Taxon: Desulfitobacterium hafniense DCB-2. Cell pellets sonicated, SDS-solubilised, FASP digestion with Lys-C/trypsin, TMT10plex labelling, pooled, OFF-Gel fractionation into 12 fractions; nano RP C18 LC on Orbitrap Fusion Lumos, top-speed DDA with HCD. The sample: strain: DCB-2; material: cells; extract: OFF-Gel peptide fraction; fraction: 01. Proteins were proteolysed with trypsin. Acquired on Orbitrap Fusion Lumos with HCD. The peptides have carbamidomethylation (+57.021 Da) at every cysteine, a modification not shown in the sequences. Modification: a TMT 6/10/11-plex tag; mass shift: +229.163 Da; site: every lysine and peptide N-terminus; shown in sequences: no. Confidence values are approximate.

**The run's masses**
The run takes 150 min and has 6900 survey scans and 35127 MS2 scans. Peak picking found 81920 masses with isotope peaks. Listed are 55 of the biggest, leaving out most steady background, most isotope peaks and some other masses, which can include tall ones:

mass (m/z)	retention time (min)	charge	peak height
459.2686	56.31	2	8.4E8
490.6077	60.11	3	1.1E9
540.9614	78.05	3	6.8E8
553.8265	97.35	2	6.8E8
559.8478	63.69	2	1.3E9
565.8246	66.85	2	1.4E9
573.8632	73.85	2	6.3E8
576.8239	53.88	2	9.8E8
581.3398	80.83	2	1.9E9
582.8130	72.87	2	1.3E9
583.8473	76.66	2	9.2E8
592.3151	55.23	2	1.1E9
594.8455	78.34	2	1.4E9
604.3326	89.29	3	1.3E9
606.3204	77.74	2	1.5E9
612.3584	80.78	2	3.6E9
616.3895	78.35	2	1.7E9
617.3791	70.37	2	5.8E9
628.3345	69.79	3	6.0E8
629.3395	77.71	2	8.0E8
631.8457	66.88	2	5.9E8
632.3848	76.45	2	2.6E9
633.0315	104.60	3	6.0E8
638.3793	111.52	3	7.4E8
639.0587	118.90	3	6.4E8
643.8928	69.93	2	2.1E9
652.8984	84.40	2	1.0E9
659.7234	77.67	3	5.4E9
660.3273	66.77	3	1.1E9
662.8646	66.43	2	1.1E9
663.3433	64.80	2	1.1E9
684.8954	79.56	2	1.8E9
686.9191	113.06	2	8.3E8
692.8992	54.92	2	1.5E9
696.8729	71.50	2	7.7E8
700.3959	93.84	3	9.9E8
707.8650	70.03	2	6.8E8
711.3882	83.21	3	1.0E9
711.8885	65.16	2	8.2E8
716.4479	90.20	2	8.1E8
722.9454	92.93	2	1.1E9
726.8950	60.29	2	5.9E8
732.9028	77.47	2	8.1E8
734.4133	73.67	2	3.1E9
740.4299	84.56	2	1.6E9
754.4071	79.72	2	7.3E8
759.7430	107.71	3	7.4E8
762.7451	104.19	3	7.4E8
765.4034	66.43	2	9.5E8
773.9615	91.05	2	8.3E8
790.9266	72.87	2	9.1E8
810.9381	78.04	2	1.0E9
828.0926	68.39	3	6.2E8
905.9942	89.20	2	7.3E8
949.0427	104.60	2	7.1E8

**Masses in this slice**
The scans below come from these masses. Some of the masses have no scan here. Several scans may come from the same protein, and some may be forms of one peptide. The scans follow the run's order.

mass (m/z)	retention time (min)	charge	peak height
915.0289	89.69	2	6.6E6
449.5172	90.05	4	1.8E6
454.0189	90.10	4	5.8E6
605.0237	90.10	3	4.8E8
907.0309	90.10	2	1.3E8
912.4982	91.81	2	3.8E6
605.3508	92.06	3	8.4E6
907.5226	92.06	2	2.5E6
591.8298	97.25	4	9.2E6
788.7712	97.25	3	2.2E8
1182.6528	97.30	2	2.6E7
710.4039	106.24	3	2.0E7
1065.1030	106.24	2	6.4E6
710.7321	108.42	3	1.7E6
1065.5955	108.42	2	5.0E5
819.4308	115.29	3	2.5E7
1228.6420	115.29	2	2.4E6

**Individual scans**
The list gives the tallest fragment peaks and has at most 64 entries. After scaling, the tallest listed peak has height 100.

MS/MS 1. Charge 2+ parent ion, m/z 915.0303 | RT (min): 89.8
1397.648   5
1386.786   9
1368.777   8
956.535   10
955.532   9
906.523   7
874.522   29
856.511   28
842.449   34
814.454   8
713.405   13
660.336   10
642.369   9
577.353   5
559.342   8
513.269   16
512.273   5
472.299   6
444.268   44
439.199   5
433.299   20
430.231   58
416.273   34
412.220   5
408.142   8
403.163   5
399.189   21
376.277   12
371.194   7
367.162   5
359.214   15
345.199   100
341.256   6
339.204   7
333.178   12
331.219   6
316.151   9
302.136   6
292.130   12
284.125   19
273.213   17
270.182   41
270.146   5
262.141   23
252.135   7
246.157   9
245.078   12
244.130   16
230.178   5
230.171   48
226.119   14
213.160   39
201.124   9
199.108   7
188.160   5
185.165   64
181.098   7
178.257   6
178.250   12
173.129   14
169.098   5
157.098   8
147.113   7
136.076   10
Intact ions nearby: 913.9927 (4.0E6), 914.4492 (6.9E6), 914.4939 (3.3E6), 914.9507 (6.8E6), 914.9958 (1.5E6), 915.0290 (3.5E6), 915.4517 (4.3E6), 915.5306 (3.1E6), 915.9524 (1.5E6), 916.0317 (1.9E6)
Interpretation: unidentified

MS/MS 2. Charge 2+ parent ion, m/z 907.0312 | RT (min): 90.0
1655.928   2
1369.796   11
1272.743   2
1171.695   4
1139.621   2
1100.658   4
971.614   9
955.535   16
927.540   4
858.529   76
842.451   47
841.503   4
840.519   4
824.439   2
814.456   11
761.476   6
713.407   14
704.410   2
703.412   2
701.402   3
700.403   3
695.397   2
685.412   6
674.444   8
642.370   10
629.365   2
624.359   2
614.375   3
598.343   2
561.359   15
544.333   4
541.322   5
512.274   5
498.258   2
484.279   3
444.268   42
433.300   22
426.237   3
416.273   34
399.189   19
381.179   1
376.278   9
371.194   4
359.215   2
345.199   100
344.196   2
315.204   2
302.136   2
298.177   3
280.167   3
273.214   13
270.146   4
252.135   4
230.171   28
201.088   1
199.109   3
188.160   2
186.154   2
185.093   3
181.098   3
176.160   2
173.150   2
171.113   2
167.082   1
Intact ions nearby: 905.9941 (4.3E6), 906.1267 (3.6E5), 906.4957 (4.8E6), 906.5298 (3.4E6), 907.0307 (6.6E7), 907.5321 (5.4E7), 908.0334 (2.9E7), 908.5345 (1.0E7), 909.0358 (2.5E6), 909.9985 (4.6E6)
Interpretation: DVPTAEIPSLQGK (confident, 99%)
Protein: Extracellular solute-binding protein family 5 (Dhaf_3016, B8FZX8)
Peaks accounted for:
* 167.082 = internal-PS-H2O
* 171.113 = internal-PT-CO
* 181.098 = internal-PT-H2O
* 185.093 = internal-PS
* 199.109 = internal-PT
* 201.088 = internal-AE
* 230.171 = cleaved tag
* 252.135 = internal-PTA-H2O
* 270.146 = internal-PTA
* 280.167 = internal-VPT-H2O
* 298.177 = internal-VPT
* 302.136 = internal-TAE
* 345.199 = b1
* 376.278 = y1
* 399.189 = internal-PTAE
* 416.273 = a2
* 426.237 = internal-PSLQ
* 433.300 = y2
* 444.268 = b2
* 512.274 = internal-PTAEI
* 541.322 = b3
* 544.333 = y3-NH3
* 561.359 = y3
* 614.375 = a4
* 624.359 = b4-H2O
* 642.370 = b4
* 674.444 = y4
* 685.412 = a5
* 695.397 = b5-H2O
* 713.407 = b5
* 761.476 = y5
* 814.456 = a6
* 824.439 = b6-H2O
* 840.519 = y6-H2O
* 841.503 = y6-NH3
* 842.451 = b6
* 858.529 = y6
* 927.540 = a7
* 955.535 = b7
* 971.614 = y7
* 1100.658 = y8
* 1139.621 = b9
* 1171.695 = y9
* 1272.743 = y10
* 1369.796 = y11

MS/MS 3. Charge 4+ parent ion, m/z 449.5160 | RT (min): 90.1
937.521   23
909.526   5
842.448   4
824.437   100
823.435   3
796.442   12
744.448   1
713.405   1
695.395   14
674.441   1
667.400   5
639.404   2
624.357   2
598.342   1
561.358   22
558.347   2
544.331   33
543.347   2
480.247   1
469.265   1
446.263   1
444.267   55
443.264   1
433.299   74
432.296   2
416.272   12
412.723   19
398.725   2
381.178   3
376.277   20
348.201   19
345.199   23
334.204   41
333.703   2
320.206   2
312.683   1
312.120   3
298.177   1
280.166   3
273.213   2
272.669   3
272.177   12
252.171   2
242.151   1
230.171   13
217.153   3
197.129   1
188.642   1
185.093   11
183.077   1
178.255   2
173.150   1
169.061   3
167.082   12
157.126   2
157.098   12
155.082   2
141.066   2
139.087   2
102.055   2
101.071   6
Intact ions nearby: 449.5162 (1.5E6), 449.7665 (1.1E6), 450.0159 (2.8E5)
Interpretation: none found

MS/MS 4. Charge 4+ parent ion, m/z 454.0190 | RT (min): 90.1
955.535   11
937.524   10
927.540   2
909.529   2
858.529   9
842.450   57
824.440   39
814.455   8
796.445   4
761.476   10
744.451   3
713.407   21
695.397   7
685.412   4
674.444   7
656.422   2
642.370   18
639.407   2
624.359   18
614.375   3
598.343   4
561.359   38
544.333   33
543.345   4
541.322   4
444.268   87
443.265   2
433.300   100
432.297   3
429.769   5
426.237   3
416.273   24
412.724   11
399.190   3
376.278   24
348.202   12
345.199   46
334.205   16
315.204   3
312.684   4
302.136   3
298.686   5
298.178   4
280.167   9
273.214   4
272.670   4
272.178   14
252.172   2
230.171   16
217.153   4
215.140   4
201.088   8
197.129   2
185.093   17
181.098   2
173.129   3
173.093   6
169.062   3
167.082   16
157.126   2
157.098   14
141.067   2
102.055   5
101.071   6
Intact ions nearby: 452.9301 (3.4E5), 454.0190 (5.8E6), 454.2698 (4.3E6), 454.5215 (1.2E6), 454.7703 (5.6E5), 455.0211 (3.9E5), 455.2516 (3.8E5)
The same neutral mass as scan 2, in a different charge state and at about the same time. Recurring here: scan 2's b6, b7, y1, y2, y3, y4, y5 and y6.
Interpretation: DVPTAEIPSLQGK (confident, 99%)
Protein: Extracellular solute-binding protein family 5 (Dhaf_3016, B8FZX8)
Peaks accounted for:
* 101.071 = Imm-Q
* 102.055 = Imm-E
* 157.098 = internal-PS-CO
* 167.082 = internal-PS-H2O
* 173.093 = internal-TA
* 185.093 = internal-PS
* 197.129 = internal-VP
* 201.088 = internal-AE
* 217.153 = y2 2+
* 230.171 = cleaved tag
* 272.670 = y3-NH3 2+
* 280.167 = internal-VPT-H2O
* 298.178 = internal-VPT
* 302.136 = internal-TAE
* 345.199 = b1
* 376.278 = y1
* 399.190 = internal-PTAE
* 416.273 = a2
* 426.237 = internal-PSLQ
* 429.769 = y6 2+
* 433.300 = y2
* 444.268 = b2
* 541.322 = b3
* 543.345 = y3-H2O
* 544.333 = y3-NH3
* 561.359 = y3
* 614.375 = a4
* 624.359 = b4-H2O
* 642.370 = b4
* 674.444 = y4
* 685.412 = a5
* 695.397 = b5-H2O
* 713.407 = b5
* 744.451 = y5-NH3
* 761.476 = y5
* 814.455 = a6
* 824.440 = b6-H2O
* 842.450 = b6
* 858.529 = y6
* 927.540 = a7
* 937.524 = b7-H2O
* 955.535 = b7

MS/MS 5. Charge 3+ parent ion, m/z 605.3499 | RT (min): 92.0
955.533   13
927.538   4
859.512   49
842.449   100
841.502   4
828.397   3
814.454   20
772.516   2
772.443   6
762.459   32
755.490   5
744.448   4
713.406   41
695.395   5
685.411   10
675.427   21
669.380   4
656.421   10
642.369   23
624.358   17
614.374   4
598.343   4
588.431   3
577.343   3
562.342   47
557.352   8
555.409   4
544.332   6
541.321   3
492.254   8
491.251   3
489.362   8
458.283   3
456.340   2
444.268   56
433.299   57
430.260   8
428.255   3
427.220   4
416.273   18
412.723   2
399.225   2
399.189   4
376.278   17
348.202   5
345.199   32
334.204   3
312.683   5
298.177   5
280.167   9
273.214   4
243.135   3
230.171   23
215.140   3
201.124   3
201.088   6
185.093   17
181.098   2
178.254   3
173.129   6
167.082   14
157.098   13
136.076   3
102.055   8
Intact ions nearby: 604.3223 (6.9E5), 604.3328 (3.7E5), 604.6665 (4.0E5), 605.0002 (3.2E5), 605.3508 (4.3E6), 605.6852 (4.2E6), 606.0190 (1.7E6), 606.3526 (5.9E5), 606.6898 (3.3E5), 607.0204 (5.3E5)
Against scan 2, the neutral mass is about 0.98 Da heavier. The peaks in common include scan 2's b2, b3, b4, b5, b6, b7, y1 and y2. Moved by the same mass: scan 2's y3 to 562.342, y4 to 675.427, y5 to 762.459, y6 to 859.512.
Interpretation: DVPTAEIPSLQ[+0.9840]GK (confident, 99%)
Protein: Extracellular solute-binding protein family 5 (Dhaf_3016, B8FZX8)
Peaks accounted for:
* 102.055 = Imm-E
* 157.098 = internal-PS-CO
* 167.082 = internal-PS-H2O
* 173.129 = internal-SL-CO
* 185.093 = internal-PS
* 201.088 = internal-AE
* 201.124 = internal-SL
* 215.140 = internal-EI-CO
* 230.171 = cleaved tag
* 243.135 = internal-EI
* 280.167 = internal-VPT-H2O
* 298.177 = internal-VPT
* 345.199 = b1
* 376.278 = y1
* 399.189 = internal-PTAE
* 416.273 = a2
* 427.220 = internal-EIPS
* 430.260 = y6 2+
* 433.299 = y2
* 444.268 = b2
* 541.321 = b3
* 544.332 = y3-H2O
* 562.342 = y3
* 614.374 = a4
* 624.358 = b4-H2O
* 642.369 = b4
* 675.427 = y4
* 685.411 = a5
* 695.395 = b5-H2O
* 713.406 = b5
* 744.448 = y5-H2O
* 762.459 = y5
* 814.454 = a6
* 841.502 = y6-H2O
* 842.449 = b6
* 859.512 = y6
* 927.538 = a7
* 955.533 = b7

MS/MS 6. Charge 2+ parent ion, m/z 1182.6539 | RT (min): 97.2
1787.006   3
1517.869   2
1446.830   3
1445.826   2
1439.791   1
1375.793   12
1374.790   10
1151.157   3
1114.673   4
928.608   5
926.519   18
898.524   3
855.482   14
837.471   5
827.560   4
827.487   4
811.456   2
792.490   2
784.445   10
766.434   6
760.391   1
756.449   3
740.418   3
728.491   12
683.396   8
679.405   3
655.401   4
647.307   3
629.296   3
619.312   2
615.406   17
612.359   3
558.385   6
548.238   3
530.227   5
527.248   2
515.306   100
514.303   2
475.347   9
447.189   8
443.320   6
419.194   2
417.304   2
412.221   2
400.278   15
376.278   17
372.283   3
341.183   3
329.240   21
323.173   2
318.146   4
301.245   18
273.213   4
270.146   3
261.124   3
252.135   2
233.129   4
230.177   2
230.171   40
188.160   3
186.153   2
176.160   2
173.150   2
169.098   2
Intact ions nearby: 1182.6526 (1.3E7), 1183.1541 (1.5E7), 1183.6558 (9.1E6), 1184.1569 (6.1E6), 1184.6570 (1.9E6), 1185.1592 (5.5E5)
Interpretation: VADPATAAPYGETVLGM[+15.9949]VK (confident, 99%)
Protein: Extracellular solute-binding protein family 5 (Dhaf_3016, B8FZX8)
Peaks accounted for:
* 169.098 = internal-PA
* 230.171 = cleaved tag
* 233.129 = internal-PY-CO
* 252.135 = internal-PAT-H2O
* 261.124 = internal-PY
* 270.146 = internal-PAT
* 301.245 = a1
* 318.146 = internal-PYG
* 329.240 = b1
* 341.183 = internal-PATA
* 372.283 = a2
* 376.278 = y1
* 400.278 = b2
* 412.221 = internal-PATAA
* 447.189 = internal-PYGE
* 475.347 = y2
* 515.306 = b3
* 548.238 = internal-PYGET
* 558.385 = y3-CH4SO
* 612.359 = b4
* 615.406 = y4-CH4SO
* 647.307 = internal-PYGETV
* 655.401 = a5
* 679.405 = y4
* 683.396 = b5
* 728.491 = y5-CH4SO
* 756.449 = a6
* 766.434 = b6-H2O
* 784.445 = b6
* 792.490 = y5
* 827.487 = a7
* 827.560 = y6-CH4SO
* 837.471 = b7-H2O
* 855.482 = b7
* 898.524 = a8
* 926.519 = b8
* 928.608 = y7-CH4SO
* 1114.673 = y9-CH4SO
* 1374.790 = y11-CH4SO
* 1375.793 = y11-CH4SO isotope
* 1445.826 = y12-CH4SO
* 1446.830 = y12-CH4SO isotope

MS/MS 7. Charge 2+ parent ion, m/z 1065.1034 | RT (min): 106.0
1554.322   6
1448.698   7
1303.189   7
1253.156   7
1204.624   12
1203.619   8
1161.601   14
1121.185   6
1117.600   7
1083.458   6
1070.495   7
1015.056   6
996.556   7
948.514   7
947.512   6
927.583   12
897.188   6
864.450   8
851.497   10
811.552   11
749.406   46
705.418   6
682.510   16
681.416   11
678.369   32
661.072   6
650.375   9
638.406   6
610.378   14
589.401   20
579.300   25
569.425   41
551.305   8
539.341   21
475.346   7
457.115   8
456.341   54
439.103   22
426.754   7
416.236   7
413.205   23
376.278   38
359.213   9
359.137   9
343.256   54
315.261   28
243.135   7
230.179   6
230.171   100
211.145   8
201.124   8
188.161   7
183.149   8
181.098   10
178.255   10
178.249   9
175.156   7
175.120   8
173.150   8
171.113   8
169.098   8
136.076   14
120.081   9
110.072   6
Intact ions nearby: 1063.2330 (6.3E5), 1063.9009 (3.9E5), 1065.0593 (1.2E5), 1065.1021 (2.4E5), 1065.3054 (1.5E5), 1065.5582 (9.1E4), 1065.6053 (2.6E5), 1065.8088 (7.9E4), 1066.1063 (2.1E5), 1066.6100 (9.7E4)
Interpretation: LLLIEDSNASYAAYK (confident, 99%)
Protein: Extracellular solute-binding protein family 5 (Dhaf_3016, B8FZX8)
Peaks accounted for:
* 136.076 = Imm-Y
* 230.171 = cleaved tag
* 315.261 = a1
* 343.256 = b1
* 376.278 = y1
* 456.341 = b2
* 539.341 = y2
* 569.425 = b3
* 610.378 = y3
* 681.416 = y4
* 682.510 = b4
* 811.552 = b5
* 1203.619 = y9

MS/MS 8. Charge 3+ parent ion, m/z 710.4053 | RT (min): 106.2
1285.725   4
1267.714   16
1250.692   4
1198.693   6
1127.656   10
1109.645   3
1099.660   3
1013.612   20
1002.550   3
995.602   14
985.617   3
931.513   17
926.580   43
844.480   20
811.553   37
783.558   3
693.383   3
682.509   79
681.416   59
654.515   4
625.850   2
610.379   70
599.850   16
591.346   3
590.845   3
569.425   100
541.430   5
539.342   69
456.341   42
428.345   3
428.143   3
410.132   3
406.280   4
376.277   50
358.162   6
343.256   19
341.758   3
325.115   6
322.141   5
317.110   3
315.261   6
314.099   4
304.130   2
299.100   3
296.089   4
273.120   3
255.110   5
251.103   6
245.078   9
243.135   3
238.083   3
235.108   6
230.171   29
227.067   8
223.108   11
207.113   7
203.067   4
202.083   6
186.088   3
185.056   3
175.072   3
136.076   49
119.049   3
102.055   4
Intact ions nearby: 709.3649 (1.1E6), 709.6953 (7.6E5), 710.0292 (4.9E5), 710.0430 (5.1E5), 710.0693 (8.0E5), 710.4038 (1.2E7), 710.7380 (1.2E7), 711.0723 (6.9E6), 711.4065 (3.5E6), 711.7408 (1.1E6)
Same neutral mass as scan 7, in a different charge state and at about the same time. Shared peaks include scan 7's b2, b3, b4, b5, y1, y2, y3 and y4.
Interpretation: LLLIEDSNASYAAYK (confident, 99%)
Protein: Extracellular solute-binding protein family 5 (Dhaf_3016, B8FZX8)
Peaks accounted for:
* 102.055 = Imm-E
* 136.076 = Imm-Y
* 175.072 = internal-DS-CO
* 185.056 = internal-DS-H2O
* 186.088 = internal-NA
* 202.083 = internal-SN
* 203.067 = internal-DS
* 207.113 = internal-YA-CO
* 223.108 = internal-SY-CO
* 227.067 = internal-ED-H2O
* 230.171 = cleaved tag
* 235.108 = internal-YA
* 243.135 = internal-IE
* 245.078 = internal-ED
* 251.103 = internal-SY
* 255.110 = internal-SNA-H2O
* 273.120 = internal-SNA
* 299.100 = internal-DSN-H2O
* 304.130 = internal-ASY-H2O
* 315.261 = a1
* 317.110 = internal-DSN
* 322.141 = internal-ASY
* 343.256 = b1
* 358.162 = internal-IED
* 376.277 = y1
* 428.345 = a2
* 456.341 = b2
* 539.342 = y2
* 541.430 = a3
* 569.425 = b3
* 610.379 = y3
* 654.515 = a4
* 681.416 = y4
* 682.509 = b4
* 783.558 = a5
* 811.553 = b5
* 844.480 = y5
* 926.580 = b6
* 931.513 = y6
* 985.617 = a7
* 995.602 = b7-H2O
* 1002.550 = y7
* 1013.612 = b7
* 1099.660 = a8
* 1109.645 = b8-H2O
* 1127.656 = b8
* 1198.693 = b9
* 1267.714 = b10-H2O
* 1285.725 = b10

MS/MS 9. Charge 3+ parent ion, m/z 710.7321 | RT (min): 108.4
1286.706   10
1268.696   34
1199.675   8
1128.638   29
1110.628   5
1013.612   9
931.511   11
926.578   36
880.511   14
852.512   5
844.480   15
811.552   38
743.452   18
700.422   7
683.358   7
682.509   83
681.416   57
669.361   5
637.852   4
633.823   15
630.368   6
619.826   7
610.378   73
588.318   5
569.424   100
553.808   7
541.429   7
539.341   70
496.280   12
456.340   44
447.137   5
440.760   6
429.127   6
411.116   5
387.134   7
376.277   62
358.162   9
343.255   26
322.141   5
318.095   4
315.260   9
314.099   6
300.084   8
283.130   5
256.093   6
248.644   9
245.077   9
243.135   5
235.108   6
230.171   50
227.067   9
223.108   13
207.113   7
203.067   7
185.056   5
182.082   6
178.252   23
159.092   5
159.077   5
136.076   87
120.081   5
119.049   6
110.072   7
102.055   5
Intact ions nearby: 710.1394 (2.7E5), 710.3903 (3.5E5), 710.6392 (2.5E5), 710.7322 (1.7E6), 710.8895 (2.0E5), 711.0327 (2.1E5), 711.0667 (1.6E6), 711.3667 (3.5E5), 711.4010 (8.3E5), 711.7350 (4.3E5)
Against scan 8, the neutral mass is about 0.98 Da heavier. Recurring here: that scan's b6, b7, y1, y2, y3, y4, y5 and y6. Moved by the same mass: that scan's b8 to 1128.638, b9 to 1199.675, b10 to 1286.706.
Interpretation: LLLIEDSN[+0.9840]ASYAAYK (confident, 99%)
Protein: Extracellular solute-binding protein family 5 (Dhaf_3016, B8FZX8)
Peaks accounted for:
* 102.055 = Imm-E
* 136.076 = Imm-Y
* 159.077 = internal-AS
* 185.056 = internal-DS-H2O
* 203.067 = internal-DS
* 207.113 = internal-YA-CO
* 227.067 = internal-ED-H2O
* 230.171 = cleaved tag
* 235.108 = internal-YA
* 243.135 = internal-IE
* 245.077 = internal-ED
* 300.084 = internal-DSN[+0.9840]-H2O
* 315.260 = a1
* 318.095 = internal-DSN[+0.9840]
* 322.141 = internal-ASY
* 343.255 = b1
* 358.162 = internal-IED
* 376.277 = y1
* 447.137 = internal-EDSN[+0.9840]
* 456.340 = b2
* 539.341 = y2
* 541.429 = a3
* 569.424 = b3
* 610.378 = y3
* 681.416 = y4
* 682.509 = b4
* 811.552 = b5
* 844.480 = y5
* 926.578 = b6
* 931.511 = y6
* 1013.612 = b7
* 1110.628 = b8-H2O
* 1128.638 = b8
* 1199.675 = b9
* 1268.696 = b10-H2O
* 1286.706 = b10

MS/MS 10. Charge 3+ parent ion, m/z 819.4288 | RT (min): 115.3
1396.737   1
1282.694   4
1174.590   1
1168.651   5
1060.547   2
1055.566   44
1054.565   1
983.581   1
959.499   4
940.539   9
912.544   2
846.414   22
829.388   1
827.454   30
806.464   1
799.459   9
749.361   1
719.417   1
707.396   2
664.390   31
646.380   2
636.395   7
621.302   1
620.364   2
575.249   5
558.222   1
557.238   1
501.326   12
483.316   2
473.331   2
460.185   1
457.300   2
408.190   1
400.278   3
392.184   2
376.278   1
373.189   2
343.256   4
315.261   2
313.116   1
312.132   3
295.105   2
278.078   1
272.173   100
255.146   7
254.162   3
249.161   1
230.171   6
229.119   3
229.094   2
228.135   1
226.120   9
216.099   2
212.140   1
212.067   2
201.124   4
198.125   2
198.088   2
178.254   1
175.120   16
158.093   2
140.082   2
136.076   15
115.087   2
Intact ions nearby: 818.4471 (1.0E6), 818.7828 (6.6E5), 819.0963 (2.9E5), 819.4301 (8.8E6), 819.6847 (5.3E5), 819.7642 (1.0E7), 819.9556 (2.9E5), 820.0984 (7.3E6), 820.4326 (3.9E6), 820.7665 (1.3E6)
Interpretation: LGTYYLDLNNTLPQFSDPR (confident, 99%)
Protein: Extracellular solute-binding protein family 5 (Dhaf_3016, B8FZX8)
Peaks accounted for:
* 136.076 = Imm-Y
* 158.093 = y1-NH3
* 175.120 = y1
* 198.088 = internal-NT-H2O
* 198.125 = internal-PQ-CO
* 201.124 = internal-LD-CO
* 216.099 = internal-NT
* 226.120 = internal-PQ
* 228.135 = internal-LN
* 229.094 = internal-NN
* 229.119 = internal-LD
* 230.171 = cleaved tag
* 254.162 = y2-H2O
* 255.146 = y2-NH3
* 272.173 = y2
* 315.261 = a1
* 343.256 = b1
* 373.189 = internal-PQF
* 392.184 = internal-YLD
* 400.278 = b2
* 473.331 = a3
* 483.316 = b3-H2O
* 501.326 = b3
* 575.249 = internal-PQFSD
* 621.302 = y5
* 636.395 = a4
* 646.380 = b4-H2O
* 664.390 = b4
* 749.361 = y6
* 799.459 = a5
* 827.454 = b5
* 829.388 = y7-NH3
* 846.414 = y7
* 912.544 = a6
* 940.539 = b6
* 959.499 = y8
* 1055.566 = b7
* 1060.547 = y9
* 1168.651 = b8
* 1174.590 = y10
* 1282.694 = b9
* 1396.737 = b10

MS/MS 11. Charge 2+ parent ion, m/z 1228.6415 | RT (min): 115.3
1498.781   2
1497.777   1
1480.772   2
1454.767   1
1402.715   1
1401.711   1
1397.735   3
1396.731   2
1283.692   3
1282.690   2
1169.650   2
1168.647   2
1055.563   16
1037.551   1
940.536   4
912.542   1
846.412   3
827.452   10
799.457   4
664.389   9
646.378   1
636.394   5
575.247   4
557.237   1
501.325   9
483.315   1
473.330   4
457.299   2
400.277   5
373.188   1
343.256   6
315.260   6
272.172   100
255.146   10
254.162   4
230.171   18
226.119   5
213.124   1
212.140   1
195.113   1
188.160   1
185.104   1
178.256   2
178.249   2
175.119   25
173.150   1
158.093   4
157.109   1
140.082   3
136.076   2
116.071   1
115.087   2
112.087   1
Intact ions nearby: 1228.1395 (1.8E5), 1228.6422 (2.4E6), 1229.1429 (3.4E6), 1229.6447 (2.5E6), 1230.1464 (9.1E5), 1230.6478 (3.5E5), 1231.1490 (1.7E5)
Same neutral mass as scan 10, at another charge and at about the same time. Shared peaks include scan 10's b6, b7, b8, b9, b10, y1, y2 and y7.
Interpretation: LGTYYLDLNNTLPQFSDPR (confident, 99%)
Protein: Extracellular solute-binding protein family 5 (Dhaf_3016, B8FZX8)
Peaks accounted for:
* 112.087 = Imm-R-NH3
* 136.076 = Imm-Y
* 157.109 = y1-H2O
* 158.093 = y1-NH3
* 175.119 = y1
* 226.119 = internal-PQ
* 230.171 = cleaved tag
* 254.162 = y2-H2O
* 255.146 = y2-NH3
* 272.172 = y2
* 315.260 = a1
* 343.256 = b1
* 373.188 = internal-PQF
* 400.277 = b2
* 473.330 = a3
* 483.315 = b3-H2O
* 501.325 = b3
* 575.247 = internal-PQFSD
* 636.394 = a4
* 646.378 = b4-H2O
* 664.389 = b4
* 799.457 = a5
* 827.452 = b5
* 846.412 = y7
* 912.542 = a6
* 940.536 = b6
* 1037.551 = b7-H2O
* 1055.563 = b7
* 1168.647 = b8
* 1169.650 = b8 isotope
* 1282.690 = b9
* 1283.692 = b9 isotope
* 1396.731 = b10
* 1397.735 = b10 isotope
* 1401.711 = y12
* 1402.715 = y12 isotope
* 1497.777 = b11
* 1498.781 = b11 isotope

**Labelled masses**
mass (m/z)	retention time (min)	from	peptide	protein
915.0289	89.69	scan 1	unassigned	-
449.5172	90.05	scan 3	unassigned	-
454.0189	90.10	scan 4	DVPTAEIPSLQGK	Extracellular solute-binding protein family 5 (B8FZX8)
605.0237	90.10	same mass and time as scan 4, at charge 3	DVPTAEIPSLQGK	Extracellular solute-binding protein family 5 (B8FZX8)
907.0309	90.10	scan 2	DVPTAEIPSLQGK	Extracellular solute-binding protein family 5 (B8FZX8)
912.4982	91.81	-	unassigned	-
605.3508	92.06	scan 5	DVPTAEIPSLQ[+0.9840]GK	Extracellular solute-binding protein family 5 (B8FZX8)
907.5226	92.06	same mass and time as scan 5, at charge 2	DVPTAEIPSLQ[+0.9840]GK	Extracellular solute-binding protein family 5 (B8FZX8)
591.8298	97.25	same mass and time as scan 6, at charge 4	VADPATAAPYGETVLGM[+15.9949]VK	Extracellular solute-binding protein family 5 (B8FZX8)
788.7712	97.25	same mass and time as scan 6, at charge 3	VADPATAAPYGETVLGM[+15.9949]VK	Extracellular solute-binding protein family 5 (B8FZX8)
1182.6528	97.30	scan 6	VADPATAAPYGETVLGM[+15.9949]VK	Extracellular solute-binding protein family 5 (B8FZX8)
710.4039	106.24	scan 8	LLLIEDSNASYAAYK	Extracellular solute-binding protein family 5 (B8FZX8)
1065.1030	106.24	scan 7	LLLIEDSNASYAAYK	Extracellular solute-binding protein family 5 (B8FZX8)
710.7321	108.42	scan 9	LLLIEDSN[+0.9840]ASYAAYK	Extracellular solute-binding protein family 5 (B8FZX8)
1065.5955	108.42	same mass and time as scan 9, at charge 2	LLLIEDSN[+0.9840]ASYAAYK	Extracellular solute-binding protein family 5 (B8FZX8)
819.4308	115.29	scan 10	LGTYYLDLNNTLPQFSDPR	Extracellular solute-binding protein family 5 (B8FZX8)
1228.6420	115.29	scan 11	LGTYYLDLNNTLPQFSDPR	Extracellular solute-binding protein family 5 (B8FZX8)

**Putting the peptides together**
- Scans 2, 4, 5, 6, 7, 8, 9, 10 and 11: 4 peptides of Extracellular solute-binding protein family 5 (Dhaf_3016, B8FZX8). These scans cover residues 126-144, 247-261, 270-282 and 291-309 of its 545 residues.